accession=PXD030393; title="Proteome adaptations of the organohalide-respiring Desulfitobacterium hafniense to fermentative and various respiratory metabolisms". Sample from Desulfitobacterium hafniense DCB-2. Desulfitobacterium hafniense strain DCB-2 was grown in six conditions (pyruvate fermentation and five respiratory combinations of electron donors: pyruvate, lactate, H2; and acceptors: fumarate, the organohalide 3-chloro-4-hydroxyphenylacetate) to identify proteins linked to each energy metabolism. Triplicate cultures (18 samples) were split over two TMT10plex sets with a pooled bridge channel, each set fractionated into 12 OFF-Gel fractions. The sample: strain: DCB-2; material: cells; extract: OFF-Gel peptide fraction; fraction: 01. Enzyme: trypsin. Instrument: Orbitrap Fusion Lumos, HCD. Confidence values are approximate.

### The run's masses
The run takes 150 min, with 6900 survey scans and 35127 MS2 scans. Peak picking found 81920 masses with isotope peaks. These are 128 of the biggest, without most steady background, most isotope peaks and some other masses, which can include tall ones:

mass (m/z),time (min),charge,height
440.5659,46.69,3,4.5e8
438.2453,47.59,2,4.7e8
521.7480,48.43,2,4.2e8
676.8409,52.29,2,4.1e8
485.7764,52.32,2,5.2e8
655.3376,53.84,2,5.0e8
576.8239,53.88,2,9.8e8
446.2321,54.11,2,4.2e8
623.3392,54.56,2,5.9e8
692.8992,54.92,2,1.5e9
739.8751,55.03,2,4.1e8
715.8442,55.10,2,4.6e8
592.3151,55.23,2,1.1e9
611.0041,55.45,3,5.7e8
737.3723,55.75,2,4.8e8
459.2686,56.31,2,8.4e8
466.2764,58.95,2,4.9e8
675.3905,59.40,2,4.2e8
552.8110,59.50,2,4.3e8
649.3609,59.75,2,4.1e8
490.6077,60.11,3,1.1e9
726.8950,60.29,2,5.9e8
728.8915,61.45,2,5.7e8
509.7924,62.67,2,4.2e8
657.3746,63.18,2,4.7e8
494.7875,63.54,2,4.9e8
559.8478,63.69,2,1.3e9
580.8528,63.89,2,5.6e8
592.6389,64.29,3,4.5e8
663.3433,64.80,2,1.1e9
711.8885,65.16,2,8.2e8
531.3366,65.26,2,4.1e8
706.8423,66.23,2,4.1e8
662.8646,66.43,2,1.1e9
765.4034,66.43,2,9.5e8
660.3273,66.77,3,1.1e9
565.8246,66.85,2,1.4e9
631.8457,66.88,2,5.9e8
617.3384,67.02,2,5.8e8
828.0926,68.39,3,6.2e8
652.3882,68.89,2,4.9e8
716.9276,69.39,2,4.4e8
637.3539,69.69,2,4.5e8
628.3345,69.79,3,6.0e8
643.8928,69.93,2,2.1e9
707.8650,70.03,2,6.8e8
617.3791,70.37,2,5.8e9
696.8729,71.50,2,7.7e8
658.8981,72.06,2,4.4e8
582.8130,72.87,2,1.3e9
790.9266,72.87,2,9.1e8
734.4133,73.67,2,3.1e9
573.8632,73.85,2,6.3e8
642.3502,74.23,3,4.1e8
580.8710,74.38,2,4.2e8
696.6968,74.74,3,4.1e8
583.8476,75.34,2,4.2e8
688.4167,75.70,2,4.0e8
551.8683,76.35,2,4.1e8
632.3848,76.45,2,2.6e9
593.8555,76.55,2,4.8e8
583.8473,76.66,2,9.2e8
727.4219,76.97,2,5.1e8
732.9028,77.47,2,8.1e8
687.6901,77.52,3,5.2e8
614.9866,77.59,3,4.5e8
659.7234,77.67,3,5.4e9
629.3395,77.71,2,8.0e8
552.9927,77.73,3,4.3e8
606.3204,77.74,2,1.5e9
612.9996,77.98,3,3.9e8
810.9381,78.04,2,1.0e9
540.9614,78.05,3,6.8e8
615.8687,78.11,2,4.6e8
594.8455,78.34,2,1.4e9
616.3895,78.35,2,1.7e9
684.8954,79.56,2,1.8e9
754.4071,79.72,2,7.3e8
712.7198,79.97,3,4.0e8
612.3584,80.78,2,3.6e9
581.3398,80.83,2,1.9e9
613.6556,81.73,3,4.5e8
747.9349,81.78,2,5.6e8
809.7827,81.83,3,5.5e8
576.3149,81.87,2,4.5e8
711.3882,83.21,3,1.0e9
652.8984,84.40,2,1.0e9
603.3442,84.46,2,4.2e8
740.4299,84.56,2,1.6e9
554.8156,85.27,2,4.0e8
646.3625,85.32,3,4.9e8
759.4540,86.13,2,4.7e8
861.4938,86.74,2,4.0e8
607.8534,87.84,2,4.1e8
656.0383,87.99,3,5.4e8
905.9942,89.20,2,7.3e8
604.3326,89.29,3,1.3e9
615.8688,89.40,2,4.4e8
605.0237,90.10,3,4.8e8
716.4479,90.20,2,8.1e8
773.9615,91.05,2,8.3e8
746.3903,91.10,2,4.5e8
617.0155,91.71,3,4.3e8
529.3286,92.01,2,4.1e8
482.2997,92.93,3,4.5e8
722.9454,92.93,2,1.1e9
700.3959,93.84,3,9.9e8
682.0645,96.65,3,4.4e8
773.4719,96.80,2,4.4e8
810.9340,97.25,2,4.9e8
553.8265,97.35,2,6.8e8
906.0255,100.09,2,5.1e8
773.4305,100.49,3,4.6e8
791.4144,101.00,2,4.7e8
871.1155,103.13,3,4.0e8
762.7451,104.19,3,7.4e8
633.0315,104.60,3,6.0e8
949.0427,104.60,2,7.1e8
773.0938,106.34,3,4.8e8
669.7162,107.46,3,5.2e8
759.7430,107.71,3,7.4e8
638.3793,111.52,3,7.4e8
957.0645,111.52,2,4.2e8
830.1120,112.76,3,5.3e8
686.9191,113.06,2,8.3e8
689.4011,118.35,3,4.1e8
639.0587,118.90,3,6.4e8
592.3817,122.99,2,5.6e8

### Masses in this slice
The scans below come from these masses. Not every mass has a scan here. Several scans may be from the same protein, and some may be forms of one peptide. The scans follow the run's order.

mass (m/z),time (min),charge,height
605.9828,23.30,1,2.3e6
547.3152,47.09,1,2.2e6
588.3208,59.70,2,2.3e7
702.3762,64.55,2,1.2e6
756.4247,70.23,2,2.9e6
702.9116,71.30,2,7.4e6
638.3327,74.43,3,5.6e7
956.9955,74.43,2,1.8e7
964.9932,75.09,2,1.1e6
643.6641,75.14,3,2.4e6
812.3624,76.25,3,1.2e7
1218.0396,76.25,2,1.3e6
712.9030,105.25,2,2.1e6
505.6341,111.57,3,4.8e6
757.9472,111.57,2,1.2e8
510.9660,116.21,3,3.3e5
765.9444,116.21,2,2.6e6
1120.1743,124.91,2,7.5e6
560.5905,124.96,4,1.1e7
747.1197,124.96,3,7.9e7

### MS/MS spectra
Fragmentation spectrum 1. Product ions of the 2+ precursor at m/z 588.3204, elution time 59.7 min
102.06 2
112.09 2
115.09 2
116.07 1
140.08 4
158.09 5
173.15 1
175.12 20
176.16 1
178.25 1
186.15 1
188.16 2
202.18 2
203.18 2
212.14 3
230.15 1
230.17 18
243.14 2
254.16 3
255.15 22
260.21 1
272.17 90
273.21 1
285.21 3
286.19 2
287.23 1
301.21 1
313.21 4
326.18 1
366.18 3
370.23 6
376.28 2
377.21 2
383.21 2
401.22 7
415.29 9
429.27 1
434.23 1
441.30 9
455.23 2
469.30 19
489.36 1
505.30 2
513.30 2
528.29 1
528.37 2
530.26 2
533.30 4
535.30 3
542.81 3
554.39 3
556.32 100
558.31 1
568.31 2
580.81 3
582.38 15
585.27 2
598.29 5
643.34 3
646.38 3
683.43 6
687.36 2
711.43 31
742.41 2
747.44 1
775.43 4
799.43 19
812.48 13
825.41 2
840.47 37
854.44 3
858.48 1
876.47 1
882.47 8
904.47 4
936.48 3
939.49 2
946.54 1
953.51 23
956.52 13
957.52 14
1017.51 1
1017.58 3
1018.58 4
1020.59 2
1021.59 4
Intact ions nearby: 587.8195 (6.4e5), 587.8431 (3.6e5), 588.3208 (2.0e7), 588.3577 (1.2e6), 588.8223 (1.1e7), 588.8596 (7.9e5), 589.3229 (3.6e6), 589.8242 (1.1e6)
Peptide call: (tmt)-M(ox)GVIEEPR (near certain, 99%)
From: 4Fe-4S ferredoxin-type domain-containing protein (Dhaf_3083, B8G045)
Fragment matches: 102.06 imm. E; 112.09 imm. R-NH3; 158.09 y1-NH3; 175.12 y1; 230.17 cleaved tag; 254.16 y2-H2O; 255.15 y2-NH3; 272.17 y2; 370.23 b2-CH4SO; 377.21 b1; 383.21 y3-H2O; 401.22 y3; 434.23 b2; 469.30 b3-CH4SO; 505.30 a3; 530.26 y4; 533.30 b3; 556.32 prec-CH4SO++; 582.38 b4-CH4SO; 643.34 y5; 646.38 b4; 711.43 b5-CH4SO; 742.41 y6; 775.43 b5; 799.43 y7; 840.47 b6-CH4SO; 876.47 a6; 904.47 b6

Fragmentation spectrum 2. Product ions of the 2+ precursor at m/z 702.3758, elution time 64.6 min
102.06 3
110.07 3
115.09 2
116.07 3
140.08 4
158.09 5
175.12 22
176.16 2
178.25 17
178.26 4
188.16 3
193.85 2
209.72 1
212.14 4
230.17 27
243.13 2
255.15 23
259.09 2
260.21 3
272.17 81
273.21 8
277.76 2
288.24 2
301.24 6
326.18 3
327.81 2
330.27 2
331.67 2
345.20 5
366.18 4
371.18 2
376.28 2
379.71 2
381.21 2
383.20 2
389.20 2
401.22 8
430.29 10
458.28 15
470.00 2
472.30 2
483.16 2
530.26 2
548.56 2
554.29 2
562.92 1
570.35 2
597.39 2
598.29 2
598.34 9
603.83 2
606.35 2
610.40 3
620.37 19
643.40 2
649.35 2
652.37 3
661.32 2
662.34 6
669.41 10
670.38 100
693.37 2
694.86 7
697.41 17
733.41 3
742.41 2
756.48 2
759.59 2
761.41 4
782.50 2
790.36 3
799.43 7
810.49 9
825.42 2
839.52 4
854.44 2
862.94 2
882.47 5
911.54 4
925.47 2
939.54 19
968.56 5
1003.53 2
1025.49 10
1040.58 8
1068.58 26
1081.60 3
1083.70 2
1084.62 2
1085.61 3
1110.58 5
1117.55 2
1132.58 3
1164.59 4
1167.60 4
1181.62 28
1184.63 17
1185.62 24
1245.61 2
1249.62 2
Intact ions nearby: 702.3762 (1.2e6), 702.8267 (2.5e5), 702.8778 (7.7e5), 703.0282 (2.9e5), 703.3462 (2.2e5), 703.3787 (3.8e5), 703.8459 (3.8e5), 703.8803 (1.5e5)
Compared with scan 1, this peptide measures about 228.11 Da heavier. Recurring here: scan 1's y1, y2, y3, y4, y6 and y7. Shifted by that mass: that scan's b2 to 662.34 (b3 here), b3 to 761.41 (b4 here), b5 to 1003.53 (b6 here), b6 to 1132.58 (b7 here).
Peptide call: (tmt)-K(succ)M(ox)GVIEEPR (very likely, 90%)
From: 4Fe-4S ferredoxin-type domain-containing protein (Dhaf_3083, B8G045)
Fragment matches: 102.06 imm. E; 158.09 y1-NH3; 175.12 y1; 230.17 cleaved tag; 255.15 y2-NH3; 272.17 y2; 381.21 b4++; 383.20 y3-H2O; 401.22 y3; 430.29 a1; 458.28 b1; 530.26 y4; 598.34 b3-CH4SO; 662.34 b3; 670.38 prec-CH4SO++; 693.37 prec-H2O++; 697.41 b4-CH4SO; 733.41 a4; 742.41 y6; 761.41 b4; 799.43 y7; 810.49 b5-CH4SO; 882.47 y8-CH4SO; 939.54 b6-CH4SO; 1003.53 b6; 1068.58 b7-CH4SO; 1132.58 b7

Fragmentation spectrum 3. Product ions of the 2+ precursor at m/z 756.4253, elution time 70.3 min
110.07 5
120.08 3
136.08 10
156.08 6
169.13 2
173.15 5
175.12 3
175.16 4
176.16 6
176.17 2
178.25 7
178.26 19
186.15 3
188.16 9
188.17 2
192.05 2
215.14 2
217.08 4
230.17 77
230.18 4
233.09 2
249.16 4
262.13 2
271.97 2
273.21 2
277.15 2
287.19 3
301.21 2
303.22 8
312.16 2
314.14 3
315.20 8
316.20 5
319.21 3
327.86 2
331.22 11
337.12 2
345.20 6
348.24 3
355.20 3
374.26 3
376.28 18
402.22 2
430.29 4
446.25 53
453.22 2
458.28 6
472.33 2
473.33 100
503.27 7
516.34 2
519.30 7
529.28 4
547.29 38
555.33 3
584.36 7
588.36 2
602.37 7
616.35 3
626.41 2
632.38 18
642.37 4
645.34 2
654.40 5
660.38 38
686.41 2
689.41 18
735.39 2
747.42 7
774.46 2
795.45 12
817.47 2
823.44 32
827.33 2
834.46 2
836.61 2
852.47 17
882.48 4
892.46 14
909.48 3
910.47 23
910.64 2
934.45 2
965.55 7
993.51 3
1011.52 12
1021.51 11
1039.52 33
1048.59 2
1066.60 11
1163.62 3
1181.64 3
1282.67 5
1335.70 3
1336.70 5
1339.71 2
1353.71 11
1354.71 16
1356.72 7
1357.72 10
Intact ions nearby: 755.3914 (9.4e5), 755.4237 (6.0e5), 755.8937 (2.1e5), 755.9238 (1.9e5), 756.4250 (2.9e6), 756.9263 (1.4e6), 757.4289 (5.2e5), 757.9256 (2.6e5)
Peptide call: (tmt)-TDTLYSEPK(tmt) (near certain, 99%)
From: Ribonuclease M5 (rnmV, B8FY37)
Fragment matches: 136.08 imm. Y; 215.14 internal-TL; 217.08 internal-DT; 230.17 cleaved tag; 249.16 internal-LY-CO; 277.15 internal-LY; 303.22 a1; 314.14 internal-SEP; 331.22 b1; 376.28 y1; 446.25 b2; 473.33 y2; 519.30 a3; 529.28 b3-H2O; 547.29 b3; 584.36 y3-H2O; 602.37 y3; 632.38 a4; 642.37 b4-H2O; 660.38 b4; 689.41 y4; 747.42 prec-H2O++; 795.45 a5; 823.44 b5; 834.46 y5-H2O; 852.47 y5; 882.48 a6; 892.46 b6-H2O; 910.47 b6; 965.55 y6; 1011.52 a7; 1021.51 b7-H2O; 1039.52 b7; 1048.59 y7-H2O; 1066.60 y7; 1163.62 y8-H2O; 1181.64 y8

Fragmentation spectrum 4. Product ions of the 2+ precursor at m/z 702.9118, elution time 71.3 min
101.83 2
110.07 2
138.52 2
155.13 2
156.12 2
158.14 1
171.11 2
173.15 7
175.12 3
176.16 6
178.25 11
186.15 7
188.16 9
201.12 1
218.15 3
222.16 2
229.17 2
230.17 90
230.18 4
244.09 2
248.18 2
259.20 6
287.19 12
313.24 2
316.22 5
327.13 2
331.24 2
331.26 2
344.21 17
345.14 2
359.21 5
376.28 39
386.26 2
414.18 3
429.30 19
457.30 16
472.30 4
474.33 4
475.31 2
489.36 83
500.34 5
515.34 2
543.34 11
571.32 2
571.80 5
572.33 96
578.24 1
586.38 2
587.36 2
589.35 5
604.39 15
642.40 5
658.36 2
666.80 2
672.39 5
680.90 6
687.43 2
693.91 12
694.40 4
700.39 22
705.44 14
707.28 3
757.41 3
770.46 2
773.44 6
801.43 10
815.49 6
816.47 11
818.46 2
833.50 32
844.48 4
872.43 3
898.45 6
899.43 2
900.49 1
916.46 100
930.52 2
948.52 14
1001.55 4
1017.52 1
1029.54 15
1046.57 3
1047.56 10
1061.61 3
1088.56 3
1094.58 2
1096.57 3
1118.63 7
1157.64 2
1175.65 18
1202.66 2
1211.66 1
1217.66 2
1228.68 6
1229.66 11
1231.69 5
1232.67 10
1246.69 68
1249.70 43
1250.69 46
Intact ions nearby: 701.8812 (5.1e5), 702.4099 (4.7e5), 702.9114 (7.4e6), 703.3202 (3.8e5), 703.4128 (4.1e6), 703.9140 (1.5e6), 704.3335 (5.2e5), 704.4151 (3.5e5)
Peptide call: (tmt)-GGLDQTDLK(tmt) (near certain, 99%)
From: 4Fe-4S ferredoxin-type domain-containing protein (Dhaf_3083, B8G045)
Fragment matches: 171.11 internal-GL; 230.17 cleaved tag; 244.09 internal-DQ; 259.20 a1; 287.19 b1; 316.22 a2; 327.13 internal-DQT-H2O; 344.21 b2; 345.14 internal-DQT; 376.28 y1; 429.30 a3; 457.30 b3; 489.36 y2; 572.33 b4; 586.38 y3-H2O; 587.36 y3-NH3; 604.39 y3; 672.39 a5; 687.43 y4-H2O; 693.91 prec-H2O++; 694.40 prec-NH3++; 700.39 b5; 705.44 y4; 773.44 a6; 801.43 b6; 815.49 y5-H2O; 816.47 y5-NH3; 833.50 y5; 898.45 b7-H2O; 899.43 b7-NH3; 916.46 b7; 930.52 y6-H2O; 948.52 y6; 1001.55 a8; 1029.54 b8; 1061.61 y7; 1118.63 y8

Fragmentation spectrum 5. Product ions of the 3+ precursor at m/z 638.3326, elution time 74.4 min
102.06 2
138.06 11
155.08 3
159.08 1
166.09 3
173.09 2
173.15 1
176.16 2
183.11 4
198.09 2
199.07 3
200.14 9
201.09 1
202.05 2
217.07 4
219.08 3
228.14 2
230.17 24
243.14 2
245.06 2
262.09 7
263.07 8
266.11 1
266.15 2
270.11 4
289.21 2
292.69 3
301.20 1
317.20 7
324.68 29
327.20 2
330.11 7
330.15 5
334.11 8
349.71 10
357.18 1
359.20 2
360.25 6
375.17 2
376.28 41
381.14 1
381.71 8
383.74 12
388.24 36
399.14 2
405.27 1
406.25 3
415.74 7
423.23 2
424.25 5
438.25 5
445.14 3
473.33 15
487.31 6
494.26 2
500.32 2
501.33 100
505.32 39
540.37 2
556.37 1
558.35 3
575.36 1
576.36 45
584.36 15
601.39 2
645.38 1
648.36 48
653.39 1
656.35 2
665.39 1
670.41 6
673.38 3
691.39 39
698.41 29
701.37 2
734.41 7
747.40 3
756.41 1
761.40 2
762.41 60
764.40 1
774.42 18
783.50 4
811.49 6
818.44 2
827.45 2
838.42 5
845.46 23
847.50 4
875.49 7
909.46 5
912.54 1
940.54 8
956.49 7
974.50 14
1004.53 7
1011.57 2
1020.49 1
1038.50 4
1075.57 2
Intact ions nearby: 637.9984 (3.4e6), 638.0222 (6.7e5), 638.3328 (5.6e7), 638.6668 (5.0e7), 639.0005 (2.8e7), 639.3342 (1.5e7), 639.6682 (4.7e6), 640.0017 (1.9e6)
Peptide call: (tmt)-SAIM(ox)NIEAM(ox)DAEK(tmt) (near certain, 99%)
From: 4Fe-4S ferredoxin-type domain-containing protein (Dhaf_3083, B8G045)
Fragment matches: 102.06 imm. E; 173.09 internal-EA-CO; 200.14 internal-NI-CO; 201.09 internal-EA; 219.08 internal-AM(ox); 228.14 internal-NI; 230.17 cleaved tag; 243.14 internal-IE; 262.09 internal-M(ox)N; 263.07 internal-M(ox)D; 289.21 a1; 317.20 b1; 334.11 internal-AM(ox)D; 357.18 internal-NIE; 360.25 a2; 375.17 internal-IM(ox)N; 376.28 y1; 388.24 b2; 473.33 a3; 487.31 y2-H2O; 501.33 b3; 505.32 y2; 558.35 y3-H2O; 576.36 y3; 584.36 b4-CH4SO; 648.36 b4; 673.38 y4-H2O; 691.39 y4; 698.41 b5-CH4SO; 734.41 a5; 762.41 b5; 774.42 y5-CH4SO; 811.49 b6-CH4SO; 838.42 y5; 845.46 y6-CH4SO; 847.50 a6; 875.49 b6; 909.46 y6; 940.54 b7-CH4SO; 974.50 y7-CH4SO; 1004.53 b7; 1011.57 b8-CH4SO; 1020.49 y7-H2O; 1038.50 y7; 1075.57 b8

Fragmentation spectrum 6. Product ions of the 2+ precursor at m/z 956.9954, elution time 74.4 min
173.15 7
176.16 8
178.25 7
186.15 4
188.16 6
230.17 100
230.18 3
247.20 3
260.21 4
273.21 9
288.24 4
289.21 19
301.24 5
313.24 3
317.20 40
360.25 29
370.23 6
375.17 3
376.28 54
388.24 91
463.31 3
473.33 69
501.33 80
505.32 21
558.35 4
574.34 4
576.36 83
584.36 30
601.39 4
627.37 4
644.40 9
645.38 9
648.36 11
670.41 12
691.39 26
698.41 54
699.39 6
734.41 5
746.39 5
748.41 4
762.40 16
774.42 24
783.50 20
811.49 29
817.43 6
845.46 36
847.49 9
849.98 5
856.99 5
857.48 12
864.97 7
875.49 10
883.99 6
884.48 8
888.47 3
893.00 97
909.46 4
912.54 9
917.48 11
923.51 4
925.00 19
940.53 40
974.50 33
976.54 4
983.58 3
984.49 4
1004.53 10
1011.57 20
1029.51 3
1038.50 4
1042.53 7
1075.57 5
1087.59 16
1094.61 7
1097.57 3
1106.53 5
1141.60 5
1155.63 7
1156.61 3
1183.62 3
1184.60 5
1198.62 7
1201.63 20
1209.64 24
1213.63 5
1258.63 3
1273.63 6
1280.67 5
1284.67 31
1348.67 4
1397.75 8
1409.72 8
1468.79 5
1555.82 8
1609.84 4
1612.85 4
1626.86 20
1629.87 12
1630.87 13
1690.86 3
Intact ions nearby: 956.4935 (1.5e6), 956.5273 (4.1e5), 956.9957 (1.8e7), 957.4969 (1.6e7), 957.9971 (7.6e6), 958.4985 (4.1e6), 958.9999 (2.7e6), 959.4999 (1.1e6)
The same neutral mass as scan 5, in a different charge state and at about the same time. Shared peaks include that scan's b7, b8, y1, y2, y3, y4, y6 and y7.
Peptide call: (tmt)-SAIM(ox)NIEAM(ox)DAEK(tmt) (near certain, 99%)
From: 4Fe-4S ferredoxin-type domain-containing protein (Dhaf_3083, B8G045)
Fragment matches: 230.17 cleaved tag; 289.21 a1; 317.20 b1; 360.25 a2; 370.23 b2-H2O; 375.17 internal-IM(ox)N; 376.28 y1; 388.24 b2; 473.33 a3; 501.33 b3; 505.32 y2; 558.35 y3-H2O; 576.36 y3; 584.36 b4-CH4SO; 648.36 b4; 691.39 y4; 698.41 b5-CH4SO; 734.41 a5; 762.40 b5; 774.42 y5-CH4SO; 811.49 b6-CH4SO; 845.46 y6-CH4SO; 847.49 a6; 857.48 b6-H2O; 875.49 b6; 909.46 y6; 925.00 prec-CH4SO++; 940.53 b7-CH4SO; 974.50 y7-CH4SO; 976.54 a7; 1004.53 b7; 1011.57 b8-CH4SO; 1038.50 y7; 1075.57 b8; 1087.59 y8-CH4SO; 1201.63 y9-CH4SO; 1273.63 b10-CH4SO; 1348.67 y10-CH4SO

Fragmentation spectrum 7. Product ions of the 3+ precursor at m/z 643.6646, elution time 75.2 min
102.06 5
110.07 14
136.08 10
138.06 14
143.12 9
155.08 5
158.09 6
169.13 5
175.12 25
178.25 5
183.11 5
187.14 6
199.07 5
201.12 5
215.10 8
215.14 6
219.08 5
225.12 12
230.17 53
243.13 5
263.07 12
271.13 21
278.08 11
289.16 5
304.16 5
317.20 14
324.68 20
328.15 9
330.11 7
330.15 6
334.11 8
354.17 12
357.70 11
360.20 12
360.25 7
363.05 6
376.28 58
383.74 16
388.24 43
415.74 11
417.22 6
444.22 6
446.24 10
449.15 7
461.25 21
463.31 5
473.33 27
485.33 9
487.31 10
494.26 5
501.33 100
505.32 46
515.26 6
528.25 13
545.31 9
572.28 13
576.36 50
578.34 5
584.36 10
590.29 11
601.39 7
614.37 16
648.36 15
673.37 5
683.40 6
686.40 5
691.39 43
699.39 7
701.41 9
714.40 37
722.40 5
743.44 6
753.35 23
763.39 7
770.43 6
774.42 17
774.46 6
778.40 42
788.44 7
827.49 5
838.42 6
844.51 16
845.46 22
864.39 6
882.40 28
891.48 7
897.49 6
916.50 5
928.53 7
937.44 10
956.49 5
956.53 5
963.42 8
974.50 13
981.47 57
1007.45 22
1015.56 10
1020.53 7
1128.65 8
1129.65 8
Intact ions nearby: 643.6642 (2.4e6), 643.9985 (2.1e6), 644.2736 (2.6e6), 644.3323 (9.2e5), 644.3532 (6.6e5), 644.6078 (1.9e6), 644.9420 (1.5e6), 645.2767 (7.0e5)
Relative to scan 6, this peptide measures about 16.00 Da heavier. The peaks in common include scan 6's b1, b2, b3, y1, y2, y3 and y4. Shifted by that mass: that scan's b5 to 778.40, b6 to 891.48, b7 to 1020.53.
Peptide call: (tmt)-SAIM(diox)NIEAM(ox)DAEK(tmt) (very likely, 90%)
From: 4Fe-4S ferredoxin-type domain-containing protein (Dhaf_3083, B8G045)
Fragment matches: 102.06 imm. E; 230.17 cleaved tag; 317.20 b1; 334.11 internal-AM(ox)D; 360.25 a2; 376.28 y1; 388.24 b2; 473.33 a3; 487.31 y2-H2O; 501.33 b3; 505.32 y2; 576.36 y3; 673.37 y4-H2O; 691.39 y4; 774.42 y5-CH4SO; 778.40 b5; 838.42 y5; 845.46 y6-CH4SO; 891.48 b6; 974.50 y7-CH4SO; 1020.53 b7

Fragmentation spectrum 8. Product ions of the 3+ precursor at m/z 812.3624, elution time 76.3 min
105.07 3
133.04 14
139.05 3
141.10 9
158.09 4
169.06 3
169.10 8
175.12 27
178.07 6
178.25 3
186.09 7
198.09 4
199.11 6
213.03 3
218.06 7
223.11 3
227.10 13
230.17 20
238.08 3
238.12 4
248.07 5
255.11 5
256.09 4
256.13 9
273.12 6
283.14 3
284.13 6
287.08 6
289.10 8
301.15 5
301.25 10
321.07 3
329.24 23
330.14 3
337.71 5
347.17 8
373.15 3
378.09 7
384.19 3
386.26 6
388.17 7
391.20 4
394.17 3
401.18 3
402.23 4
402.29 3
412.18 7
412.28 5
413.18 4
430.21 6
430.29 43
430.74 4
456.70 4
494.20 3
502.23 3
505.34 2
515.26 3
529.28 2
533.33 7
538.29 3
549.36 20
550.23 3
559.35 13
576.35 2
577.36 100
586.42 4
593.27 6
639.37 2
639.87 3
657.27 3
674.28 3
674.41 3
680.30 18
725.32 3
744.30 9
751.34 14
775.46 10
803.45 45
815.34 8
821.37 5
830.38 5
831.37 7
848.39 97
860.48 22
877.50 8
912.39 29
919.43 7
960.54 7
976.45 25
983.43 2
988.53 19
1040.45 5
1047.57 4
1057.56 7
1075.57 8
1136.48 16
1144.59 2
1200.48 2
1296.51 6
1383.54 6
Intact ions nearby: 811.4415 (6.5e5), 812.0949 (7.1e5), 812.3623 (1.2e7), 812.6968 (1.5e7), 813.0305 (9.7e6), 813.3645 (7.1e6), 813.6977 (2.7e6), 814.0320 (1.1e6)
Peptide call: (tmt)-VTFPEGQSC(cam)C(cam)GAPASYM(ox)GDR (near certain, 99%)
From: 4Fe-4S ferredoxin-type domain-containing protein (Dhaf_3083, B8G045)
Fragment matches: 133.04 imm. C(cam); 141.10 internal-AP-CO; 158.09 y1-NH3; 169.10 internal-AP; 175.12 y1; 186.09 internal-GQ; 199.11 internal-PE-CO; 218.06 internal-C(cam)G; 227.10 internal-PE; 230.17 cleaved tag; 238.12 internal-PAS-H2O; 248.07 internal-SC(cam); 256.13 internal-PAS; 273.12 y2-NH3; 284.13 internal-PEG; 289.10 internal-C(cam)GA; 301.25 a1; 321.07 internal-C(cam)C(cam); 329.24 b1; 330.14 y3-NH3; 347.17 y3; 378.09 internal-C(cam)C(cam)G; 402.29 a2; 412.18 internal-PEGQ; 412.28 b2-H2O; 430.21 y4-CH4SO; 430.29 b2; 456.70 y8++; 494.20 y4; 549.36 a3; 559.35 b3-H2O; 577.36 b3; 593.27 y5-CH4SO; 657.27 y5; 674.41 b4; 680.30 y6-CH4SO; 744.30 y6; 751.34 y7-CH4SO; 775.46 a5; 803.45 b5; 815.34 y7; 848.39 y8-CH4SO; 860.48 b6; 912.39 y8; 919.43 y9-CH4SO; 960.54 a7; 976.45 y10-CH4SO; 983.43 y9; 988.53 b7; 1040.45 y10; 1047.57 a8; 1057.56 b8-H2O; 1075.57 b8; 1136.48 y11-CH4SO; 1200.48 y11; 1296.51 y12-CH4SO; 1383.54 y13-CH4SO

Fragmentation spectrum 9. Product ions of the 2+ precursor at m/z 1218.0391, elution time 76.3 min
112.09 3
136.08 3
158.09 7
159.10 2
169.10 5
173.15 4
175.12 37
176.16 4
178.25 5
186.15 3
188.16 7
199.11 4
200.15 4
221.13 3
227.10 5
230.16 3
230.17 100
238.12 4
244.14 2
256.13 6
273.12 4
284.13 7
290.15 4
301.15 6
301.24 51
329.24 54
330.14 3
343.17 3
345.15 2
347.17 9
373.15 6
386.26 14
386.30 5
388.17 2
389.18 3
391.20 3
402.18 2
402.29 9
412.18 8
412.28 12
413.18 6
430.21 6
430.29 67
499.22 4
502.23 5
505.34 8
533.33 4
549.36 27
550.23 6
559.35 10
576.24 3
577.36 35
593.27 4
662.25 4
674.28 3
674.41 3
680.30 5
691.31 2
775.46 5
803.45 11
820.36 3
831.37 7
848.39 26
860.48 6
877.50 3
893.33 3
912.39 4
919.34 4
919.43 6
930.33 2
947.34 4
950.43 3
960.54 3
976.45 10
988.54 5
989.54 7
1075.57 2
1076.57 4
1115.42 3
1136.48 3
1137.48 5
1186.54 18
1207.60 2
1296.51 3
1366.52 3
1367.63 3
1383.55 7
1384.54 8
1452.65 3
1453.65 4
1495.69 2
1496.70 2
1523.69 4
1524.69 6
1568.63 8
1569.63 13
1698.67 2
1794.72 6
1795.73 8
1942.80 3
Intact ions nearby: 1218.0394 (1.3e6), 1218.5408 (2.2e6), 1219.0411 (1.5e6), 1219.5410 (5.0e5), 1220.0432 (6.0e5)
The same neutral mass as scan 8, in a different charge state and at about the same time. Recurring here: scan 8's b4, b5, b6, b7, b8, y1, y3 and y8.
Peptide call: (tmt)-VTFPEGQSC(cam)C(cam)GAPASYM(ox)GDR (near certain, 99%)
From: 4Fe-4S ferredoxin-type domain-containing protein (Dhaf_3083, B8G045)
Fragment matches: 112.09 imm. R-NH3; 136.08 imm. Y; 158.09 y1-NH3; 169.10 internal-AP; 175.12 y1; 199.11 internal-PE-CO; 227.10 internal-PE; 230.17 cleaved tag; 238.12 internal-PAS-H2O; 256.13 internal-PAS; 273.12 y2-NH3; 284.13 internal-PEG; 290.15 y2; 301.24 a1; 329.24 b1; 330.14 y3-NH3; 347.17 y3; 402.29 a2; 412.18 internal-PEGQ; 412.28 b2-H2O; 430.21 y4-CH4SO; 430.29 b2; 499.22 internal-PEGQS; 549.36 a3; 559.35 b3-H2O; 577.36 b3; 593.27 y5-CH4SO; 674.41 b4; 680.30 y6-CH4SO; 775.46 a5; 803.45 b5; 848.39 y8-CH4SO; 860.48 b6; 912.39 y8; 919.43 y9-CH4SO; 960.54 a7; 976.45 y10-CH4SO; 988.54 b7; 989.54 b7 M+1; 1075.57 b8; 1136.48 y11-CH4SO; 1383.55 y13-CH4SO; 1384.54 y13-CH4SO M+1; 1452.65 b11; 1453.65 b11 M+1; 1495.69 a12; 1496.70 a12 M+1; 1523.69 b12; 1524.69 b12 M+1; 1568.63 y15-CH4SO; 1569.63 y15-CH4SO M+1; 1794.72 y17-CH4SO; 1795.73 y17-CH4SO M+1

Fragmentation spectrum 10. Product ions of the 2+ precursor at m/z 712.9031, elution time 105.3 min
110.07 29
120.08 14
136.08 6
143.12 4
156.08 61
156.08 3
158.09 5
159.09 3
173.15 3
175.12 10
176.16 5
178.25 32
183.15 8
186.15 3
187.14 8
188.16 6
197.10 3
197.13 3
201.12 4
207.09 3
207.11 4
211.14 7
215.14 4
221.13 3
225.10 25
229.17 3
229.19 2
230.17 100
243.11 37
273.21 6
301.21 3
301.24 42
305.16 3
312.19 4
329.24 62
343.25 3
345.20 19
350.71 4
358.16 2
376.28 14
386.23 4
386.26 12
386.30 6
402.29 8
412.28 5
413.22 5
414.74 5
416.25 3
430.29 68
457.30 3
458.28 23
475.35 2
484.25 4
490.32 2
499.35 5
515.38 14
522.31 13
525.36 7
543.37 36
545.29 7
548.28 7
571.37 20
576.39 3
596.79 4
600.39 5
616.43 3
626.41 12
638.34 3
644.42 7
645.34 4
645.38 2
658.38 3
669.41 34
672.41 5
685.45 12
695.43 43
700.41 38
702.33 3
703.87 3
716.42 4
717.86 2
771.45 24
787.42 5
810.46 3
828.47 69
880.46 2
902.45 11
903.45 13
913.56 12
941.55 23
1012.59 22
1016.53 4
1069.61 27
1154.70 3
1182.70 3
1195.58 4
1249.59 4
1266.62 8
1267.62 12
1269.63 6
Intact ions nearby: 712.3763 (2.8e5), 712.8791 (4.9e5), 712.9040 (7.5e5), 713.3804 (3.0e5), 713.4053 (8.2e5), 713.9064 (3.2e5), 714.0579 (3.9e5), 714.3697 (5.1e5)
Peptide call: (tmt)-DLLEAGLAGLSH (near certain, 99%)
From: Ribonuclease M5 (rnmV, B8FY37)
Fragment matches: 110.07 imm. H; 156.08 y1; 201.12 internal-LS; 225.10 y2-H2O; 230.17 cleaved tag; 243.11 y2; 345.20 b1; 413.22 y4; 430.29 a2; 458.28 b2; 484.25 y5; 543.37 a3; 571.37 b3; 672.41 a4; 700.41 b4; 771.45 b5; 810.46 b6-H2O; 828.47 b6; 913.56 a7; 941.55 b7; 1012.59 b8; 1069.61 b9; 1154.70 a10; 1182.70 b10

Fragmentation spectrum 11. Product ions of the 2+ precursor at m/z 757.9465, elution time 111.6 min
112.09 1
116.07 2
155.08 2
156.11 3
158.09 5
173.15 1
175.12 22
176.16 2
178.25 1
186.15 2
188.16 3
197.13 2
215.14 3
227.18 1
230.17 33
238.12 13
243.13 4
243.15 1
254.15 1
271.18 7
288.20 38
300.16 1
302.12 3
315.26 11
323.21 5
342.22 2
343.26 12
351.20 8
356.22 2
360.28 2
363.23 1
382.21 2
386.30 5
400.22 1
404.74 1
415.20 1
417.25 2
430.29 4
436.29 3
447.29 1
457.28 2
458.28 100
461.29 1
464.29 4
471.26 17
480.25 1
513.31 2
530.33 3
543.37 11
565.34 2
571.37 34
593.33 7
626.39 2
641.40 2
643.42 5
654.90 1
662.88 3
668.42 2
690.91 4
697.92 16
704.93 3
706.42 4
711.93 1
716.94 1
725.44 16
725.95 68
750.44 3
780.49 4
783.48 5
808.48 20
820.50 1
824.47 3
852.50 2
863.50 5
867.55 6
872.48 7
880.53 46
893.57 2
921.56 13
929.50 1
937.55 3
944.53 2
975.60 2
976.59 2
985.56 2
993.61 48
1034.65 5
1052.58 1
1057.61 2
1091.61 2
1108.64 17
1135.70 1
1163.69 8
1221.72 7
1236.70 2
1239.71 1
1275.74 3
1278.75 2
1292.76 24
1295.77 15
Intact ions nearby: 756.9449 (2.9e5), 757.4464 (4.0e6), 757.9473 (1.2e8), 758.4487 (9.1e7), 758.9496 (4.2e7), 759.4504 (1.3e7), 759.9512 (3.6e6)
Peptide call: (tmt)-LDIPGM(ox)ILEIR (near certain, 99%)
From: 4Fe-4S ferredoxin-type domain-containing protein (Dhaf_3083, B8G045)
Fragment matches: 112.09 imm. R-NH3; 158.09 y1-NH3; 175.12 y1; 230.17 cleaved tag; 271.18 y2-NH3; 288.20 y2; 302.12 internal-PGM(ox); 315.26 a1; 343.26 b1; 356.22 internal-ILE; 400.22 y3-NH3; 415.20 internal-IPGM(ox); 417.25 y3; 430.29 a2; 458.28 b2; 513.31 y4-NH3; 530.33 y4; 543.37 a3; 571.37 b3; 626.39 y5-NH3; 643.42 y5; 668.42 b4; 725.44 b5; 725.95 prec-CH4SO++; 783.48 y7-CH4SO; 808.48 b6-CH4SO; 872.48 b6; 880.53 y8-CH4SO; 921.56 b7-CH4SO; 944.53 y8; 985.56 b7; 993.61 y9-CH4SO; 1034.65 b8-CH4SO; 1057.61 y9; 1108.64 y10-CH4SO; 1163.69 b9-CH4SO

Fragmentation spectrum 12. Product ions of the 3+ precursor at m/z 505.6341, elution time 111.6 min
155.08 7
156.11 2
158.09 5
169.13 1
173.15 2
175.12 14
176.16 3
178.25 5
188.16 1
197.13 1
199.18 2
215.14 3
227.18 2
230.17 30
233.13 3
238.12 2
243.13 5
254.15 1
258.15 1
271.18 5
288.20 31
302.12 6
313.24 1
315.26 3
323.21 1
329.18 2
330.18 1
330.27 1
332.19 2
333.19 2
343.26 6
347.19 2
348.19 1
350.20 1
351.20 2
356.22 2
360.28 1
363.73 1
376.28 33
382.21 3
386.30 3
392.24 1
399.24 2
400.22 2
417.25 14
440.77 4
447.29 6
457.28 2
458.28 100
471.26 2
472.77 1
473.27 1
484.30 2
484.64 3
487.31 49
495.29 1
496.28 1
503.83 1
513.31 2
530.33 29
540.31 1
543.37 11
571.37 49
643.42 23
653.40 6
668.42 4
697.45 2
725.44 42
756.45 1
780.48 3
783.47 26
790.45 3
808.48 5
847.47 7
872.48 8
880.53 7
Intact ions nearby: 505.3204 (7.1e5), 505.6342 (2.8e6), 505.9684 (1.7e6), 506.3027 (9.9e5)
Same neutral mass as scan 11, at another charge and at about the same time. Shared peaks include that scan's b4, b5, b6, y1, y2, y3, y4 and y5.
Peptide call: (tmt)-LDIPGM(ox)ILEIR (near certain, 99%)
From: 4Fe-4S ferredoxin-type domain-containing protein (Dhaf_3083, B8G045)
Fragment matches: 155.08 internal-PG; 158.09 y1-NH3; 175.12 y1; 199.18 internal-IL-CO; 215.14 internal-LE-CO; 227.18 internal-IL; 230.17 cleaved tag; 243.13 internal-LE; 271.18 y2-NH3; 288.20 y2; 302.12 internal-PGM(ox); 315.26 a1; 343.26 b1; 356.22 internal-ILE; 399.24 y3-H2O; 400.22 y3-NH3; 417.25 y3; 440.77 y8-CH4SO++; 458.28 b2; 472.77 y8++; 484.30 prec-CH4SO+++; 513.31 y4-NH3; 530.33 y4; 543.37 a3; 571.37 b3; 643.42 y5; 668.42 b4; 697.45 a5; 725.44 b5; 783.47 y7-CH4SO; 790.45 y6; 808.48 b6-CH4SO; 847.47 y7; 872.48 b6; 880.53 y8-CH4SO

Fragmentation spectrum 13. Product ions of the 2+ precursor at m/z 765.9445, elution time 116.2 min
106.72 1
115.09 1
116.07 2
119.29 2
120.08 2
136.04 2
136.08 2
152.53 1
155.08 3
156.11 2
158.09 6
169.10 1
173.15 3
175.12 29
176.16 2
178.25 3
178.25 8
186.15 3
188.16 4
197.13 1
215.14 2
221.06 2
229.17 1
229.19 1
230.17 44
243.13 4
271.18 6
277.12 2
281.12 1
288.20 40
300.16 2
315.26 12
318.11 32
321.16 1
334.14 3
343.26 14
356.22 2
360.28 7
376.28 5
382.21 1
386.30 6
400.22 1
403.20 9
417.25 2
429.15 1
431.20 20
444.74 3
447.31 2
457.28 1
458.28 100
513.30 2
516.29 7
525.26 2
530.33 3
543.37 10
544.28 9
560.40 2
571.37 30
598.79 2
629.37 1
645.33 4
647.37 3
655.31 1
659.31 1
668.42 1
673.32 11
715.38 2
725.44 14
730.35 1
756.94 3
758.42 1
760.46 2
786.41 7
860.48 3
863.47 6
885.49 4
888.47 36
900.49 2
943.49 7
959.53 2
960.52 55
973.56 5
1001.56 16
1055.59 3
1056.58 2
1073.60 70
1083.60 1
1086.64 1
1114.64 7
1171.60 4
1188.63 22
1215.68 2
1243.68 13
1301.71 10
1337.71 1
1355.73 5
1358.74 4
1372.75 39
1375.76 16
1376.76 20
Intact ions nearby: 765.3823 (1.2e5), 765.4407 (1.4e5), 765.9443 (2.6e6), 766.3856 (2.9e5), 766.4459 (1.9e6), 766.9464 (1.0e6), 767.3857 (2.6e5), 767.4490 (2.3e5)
Against scan 12, this peptide measures about 15.99 Da heavier. The peaks in common include that scan's b2, b3, b4, b5, y1, y2, y3 and y4. Moved by the same mass: scan 12's b6 to 888.47, y7 to 863.47.
Peptide call: (tmt)-LDIPGM(diox)ILEIR (very likely, 90%)
From: 4Fe-4S ferredoxin-type domain-containing protein (Dhaf_3083, B8G045)
Fragment matches: 155.08 internal-PG; 158.09 y1-NH3; 175.12 y1; 215.14 internal-LE-CO; 221.06 internal-GM(diox); 230.17 cleaved tag; 243.13 internal-LE; 271.18 y2-NH3; 277.12 internal-M(diox)I; 288.20 y2; 315.26 a1; 318.11 internal-PGM(diox); 334.14 internal-GM(diox)I; 343.26 b1; 356.22 internal-ILE; 400.22 y3-NH3; 417.25 y3; 431.20 internal-IPGM(diox); 458.28 b2; 513.30 y4-NH3; 530.33 y4; 543.37 a3; 544.28 internal-PGM(diox)IL; 571.37 b3; 668.42 b4; 673.32 internal-PGM(diox)ILE; 725.44 b5; 756.94 prec-H2O++; 860.48 a6; 863.47 y7; 888.47 b6; 943.49 y8-NH3; 960.52 y8; 973.56 a7; 1001.56 b7; 1055.59 y9-H2O; 1056.58 y9-NH3; 1073.60 y9; 1086.64 a8; 1114.64 b8; 1171.60 y10-NH3; 1188.63 y10; 1215.68 a9; 1243.68 b9

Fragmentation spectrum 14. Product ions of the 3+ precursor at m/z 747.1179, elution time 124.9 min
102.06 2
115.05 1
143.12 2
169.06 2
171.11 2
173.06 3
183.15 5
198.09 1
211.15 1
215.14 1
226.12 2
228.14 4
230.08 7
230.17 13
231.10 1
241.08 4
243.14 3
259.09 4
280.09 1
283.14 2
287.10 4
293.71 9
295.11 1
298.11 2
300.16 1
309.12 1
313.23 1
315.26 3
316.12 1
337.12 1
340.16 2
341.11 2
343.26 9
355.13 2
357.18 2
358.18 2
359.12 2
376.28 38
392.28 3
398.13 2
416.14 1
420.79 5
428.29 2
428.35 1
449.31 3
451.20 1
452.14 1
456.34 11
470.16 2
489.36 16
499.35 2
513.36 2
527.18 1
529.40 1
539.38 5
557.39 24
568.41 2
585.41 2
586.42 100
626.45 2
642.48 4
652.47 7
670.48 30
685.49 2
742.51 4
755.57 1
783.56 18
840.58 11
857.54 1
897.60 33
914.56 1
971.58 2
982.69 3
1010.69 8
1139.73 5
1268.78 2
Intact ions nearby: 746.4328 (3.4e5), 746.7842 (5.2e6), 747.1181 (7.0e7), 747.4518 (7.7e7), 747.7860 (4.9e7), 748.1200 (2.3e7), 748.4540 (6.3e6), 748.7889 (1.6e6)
Peptide call: (tmt)-LLTILGGLEEGGDGVPLK(tmt) (near certain, 99%)
From: 4Fe-4S ferredoxin-type domain-containing protein (Dhaf_3083, B8G045)
Fragment matches: 102.06 imm. E; 115.05 internal-GG; 143.12 internal-LG-CO; 171.11 internal-LG; 173.06 internal-GD; 183.15 internal-PL-CO; 211.15 internal-PL; 215.14 internal-LT; 228.14 internal-LGG; 230.08 internal-GGD; 230.17 cleaved tag; 231.10 internal-EE-CO; 241.08 internal-EE-H2O; 243.14 internal-LE; 259.09 internal-EE; 287.10 internal-GGDG; 293.71 y3++; 298.11 internal-EEG-H2O; 300.16 internal-GLE; 315.26 a1; 316.12 internal-EEG; 343.26 b1; 357.18 internal-GGLE; 359.12 internal-EGGD; 376.28 y1; 428.35 a2; 456.34 b2; 489.36 y2; 529.40 a3; 539.38 b3-H2O; 557.39 b3; 568.41 y3-H2O; 586.42 y3; 642.48 a4; 652.47 b4-H2O; 670.48 b4; 685.49 y4; 742.51 y5; 755.57 a5; 783.56 b5; 840.58 b6; 857.54 y6; 897.60 b7; 914.56 y7; 971.58 y8; 982.69 a8; 1010.69 b8; 1139.73 b9; 1268.78 b10

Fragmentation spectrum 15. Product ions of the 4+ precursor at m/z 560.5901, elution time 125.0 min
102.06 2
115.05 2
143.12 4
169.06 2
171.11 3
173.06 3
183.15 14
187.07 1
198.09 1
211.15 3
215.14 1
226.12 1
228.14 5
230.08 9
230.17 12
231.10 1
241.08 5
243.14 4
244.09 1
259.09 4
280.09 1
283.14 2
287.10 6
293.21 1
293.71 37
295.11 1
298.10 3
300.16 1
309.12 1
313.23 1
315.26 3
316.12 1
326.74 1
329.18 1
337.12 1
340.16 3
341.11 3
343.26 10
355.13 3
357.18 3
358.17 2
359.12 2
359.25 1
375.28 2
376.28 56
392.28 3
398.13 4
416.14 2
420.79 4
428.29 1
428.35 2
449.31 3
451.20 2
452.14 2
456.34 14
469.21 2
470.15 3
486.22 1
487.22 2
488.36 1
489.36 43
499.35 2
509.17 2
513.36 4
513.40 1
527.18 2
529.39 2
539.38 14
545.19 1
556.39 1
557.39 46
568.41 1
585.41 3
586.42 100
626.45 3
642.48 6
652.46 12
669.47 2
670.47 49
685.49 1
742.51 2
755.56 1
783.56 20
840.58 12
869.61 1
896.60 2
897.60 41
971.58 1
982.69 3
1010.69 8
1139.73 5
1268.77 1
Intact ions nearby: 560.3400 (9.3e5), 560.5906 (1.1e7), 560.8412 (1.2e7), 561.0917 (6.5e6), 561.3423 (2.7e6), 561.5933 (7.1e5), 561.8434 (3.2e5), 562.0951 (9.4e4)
Same neutral mass as scan 14, in a different charge state and at about the same time. Shared peaks include scan 14's b10, y1, y2, y3, y3++, y4, y5 and y8.
Peptide call: (tmt)-LLTILGGLEEGGDGVPLK(tmt) (near certain, 99%)
From: 4Fe-4S ferredoxin-type domain-containing protein (Dhaf_3083, B8G045)
Fragment matches: 102.06 imm. E; 115.05 internal-GG; 143.12 internal-LG-CO; 169.06 internal-EG-H2O; 171.11 internal-LG; 173.06 internal-GD; 183.15 internal-PL-CO; 187.07 internal-EG; 211.15 internal-PL; 215.14 internal-LT; 228.14 internal-LGG; 230.08 internal-GGD; 230.17 cleaved tag; 231.10 internal-EE-CO; 241.08 internal-EE-H2O; 243.14 internal-LE; 244.09 internal-EGG; 259.09 internal-EE; 287.10 internal-GGDG; 293.71 y3++; 298.10 internal-EEG-H2O; 300.16 internal-GLE; 315.26 a1; 316.12 internal-EEG; 343.26 b1; 357.18 internal-GGLE; 359.12 internal-EGGD; 359.25 y1-NH3; 376.28 y1; 428.35 a2; 456.34 b2; 489.36 y2; 529.39 a3; 539.38 b3-H2O; 557.39 b3; 568.41 y3-H2O; 586.42 y3; 642.48 a4; 652.46 b4-H2O; 670.47 b4; 685.49 y4; 742.51 y5; 755.56 a5; 783.56 b5; 840.58 b6; 869.61 a7; 897.60 b7; 971.58 y8; 982.69 a8; 1010.69 b8; 1139.73 b9; 1268.77 b10

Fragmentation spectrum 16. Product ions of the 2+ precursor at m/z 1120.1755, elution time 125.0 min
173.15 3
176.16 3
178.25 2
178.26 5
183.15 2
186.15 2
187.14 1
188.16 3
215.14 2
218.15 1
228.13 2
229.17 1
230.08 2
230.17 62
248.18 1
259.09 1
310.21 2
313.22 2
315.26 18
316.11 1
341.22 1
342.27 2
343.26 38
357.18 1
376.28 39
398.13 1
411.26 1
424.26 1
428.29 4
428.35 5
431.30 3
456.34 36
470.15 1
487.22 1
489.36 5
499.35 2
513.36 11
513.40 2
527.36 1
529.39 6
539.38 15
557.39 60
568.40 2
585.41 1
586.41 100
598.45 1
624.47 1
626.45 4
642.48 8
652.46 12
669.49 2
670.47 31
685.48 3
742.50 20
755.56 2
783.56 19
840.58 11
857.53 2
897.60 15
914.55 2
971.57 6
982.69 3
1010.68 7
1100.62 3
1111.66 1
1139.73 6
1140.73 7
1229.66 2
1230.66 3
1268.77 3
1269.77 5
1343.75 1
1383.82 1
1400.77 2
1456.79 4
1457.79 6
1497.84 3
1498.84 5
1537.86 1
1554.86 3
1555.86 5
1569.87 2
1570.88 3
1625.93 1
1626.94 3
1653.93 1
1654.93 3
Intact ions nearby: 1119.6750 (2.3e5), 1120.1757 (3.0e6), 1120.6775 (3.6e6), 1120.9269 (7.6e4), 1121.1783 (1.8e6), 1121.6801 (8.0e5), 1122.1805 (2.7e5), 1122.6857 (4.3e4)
Same neutral mass as scan 14, at another charge and at about the same time. The peaks in common include scan 14's y1, y2, y3, y4, y5, y6, y7 and y8.
Peptide call: (tmt)-LLTILGGLEEGGDGVPLK(tmt) (near certain, 99%)
From: 4Fe-4S ferredoxin-type domain-containing protein (Dhaf_3083, B8G045)
Fragment matches: 187.14 internal-LT-CO; 215.14 internal-LT; 228.13 internal-LGG; 230.08 internal-GGD; 230.17 cleaved tag; 259.09 internal-EE; 310.21 internal-VPL; 315.26 a1; 316.11 internal-EEG; 341.22 internal-ILGG; 343.26 b1; 357.18 internal-GGLE; 376.28 y1; 428.35 a2; 456.34 b2; 489.36 y2; 529.39 a3; 539.38 b3-H2O; 557.39 b3; 568.40 y3-H2O; 586.41 y3; 642.48 a4; 652.46 b4-H2O; 670.47 b4; 685.48 y4; 742.50 y5; 755.56 a5; 783.56 b5; 840.58 b6; 857.53 y6; 897.60 b7; 914.55 y7; 971.57 y8; 982.69 a8; 1010.68 b8; 1100.62 y9; 1111.66 prec-NH3++; 1139.73 b9; 1140.73 b9 M+1; 1229.66 y10; 1268.77 b10; 1456.79 y13; 1457.79 y13 M+1; 1497.84 b13; 1498.84 b13 M+1; 1554.86 b14; 1569.87 y14; 1570.88 y14 M+1; 1625.93 a15; 1653.93 b15

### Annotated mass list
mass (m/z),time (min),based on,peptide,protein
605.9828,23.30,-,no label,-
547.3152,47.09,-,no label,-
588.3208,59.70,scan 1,(tmt)-M(ox)GVIEEPR,4Fe-4S ferredoxin-type domain-containing protein (B8G045)
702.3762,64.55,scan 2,(tmt)-K(succ)M(ox)GVIEEPR,4Fe-4S ferredoxin-type domain-containing protein (B8G045)
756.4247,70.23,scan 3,(tmt)-TDTLYSEPK(tmt),rnmV
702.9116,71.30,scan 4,(tmt)-GGLDQTDLK(tmt),4Fe-4S ferredoxin-type domain-containing protein (B8G045)
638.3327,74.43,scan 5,(tmt)-SAIM(ox)NIEAM(ox)DAEK(tmt),4Fe-4S ferredoxin-type domain-containing protein (B8G045)
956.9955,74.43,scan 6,(tmt)-SAIM(ox)NIEAM(ox)DAEK(tmt),4Fe-4S ferredoxin-type domain-containing protein (B8G045)
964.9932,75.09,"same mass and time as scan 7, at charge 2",(tmt)-SAIM(diox)NIEAM(ox)DAEK(tmt),4Fe-4S ferredoxin-type domain-containing protein (B8G045)
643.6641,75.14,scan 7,(tmt)-SAIM(diox)NIEAM(ox)DAEK(tmt),4Fe-4S ferredoxin-type domain-containing protein (B8G045)
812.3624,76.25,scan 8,(tmt)-VTFPEGQSC(cam)C(cam)GAPASYM(ox)GDR,4Fe-4S ferredoxin-type domain-containing protein (B8G045)
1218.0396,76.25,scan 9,(tmt)-VTFPEGQSC(cam)C(cam)GAPASYM(ox)GDR,4Fe-4S ferredoxin-type domain-containing protein (B8G045)
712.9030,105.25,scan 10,(tmt)-DLLEAGLAGLSH,rnmV
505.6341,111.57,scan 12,(tmt)-LDIPGM(ox)ILEIR,4Fe-4S ferredoxin-type domain-containing protein (B8G045)
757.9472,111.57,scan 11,(tmt)-LDIPGM(ox)ILEIR,4Fe-4S ferredoxin-type domain-containing protein (B8G045)
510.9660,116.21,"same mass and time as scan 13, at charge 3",(tmt)-LDIPGM(diox)ILEIR,4Fe-4S ferredoxin-type domain-containing protein (B8G045)
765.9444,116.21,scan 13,(tmt)-LDIPGM(diox)ILEIR,4Fe-4S ferredoxin-type domain-containing protein (B8G045)
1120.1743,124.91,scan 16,(tmt)-LLTILGGLEEGGDGVPLK(tmt),4Fe-4S ferredoxin-type domain-containing protein (B8G045)
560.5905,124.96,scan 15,(tmt)-LLTILGGLEEGGDGVPLK(tmt),4Fe-4S ferredoxin-type domain-containing protein (B8G045)
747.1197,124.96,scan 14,(tmt)-LLTILGGLEEGGDGVPLK(tmt),4Fe-4S ferredoxin-type domain-containing protein (B8G045)

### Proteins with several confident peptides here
- Scans 1, 2, 4, 5, 6, 7, 8, 9, 11, 12, 13, 14, 15 and 16: 7 peptides of 4Fe-4S ferredoxin-type domain-containing protein (Dhaf_3083, B8G045). These scans cover residues 375-385, 504-523, 529-541, 587-604, 616-624 and 691-699 of its 717 residues.
- Scans 3 and 10: 2 peptides of Ribonuclease M5 (rnmV, B8FY37). These scans cover residues 115-123 and 138-149 of its 205 residues.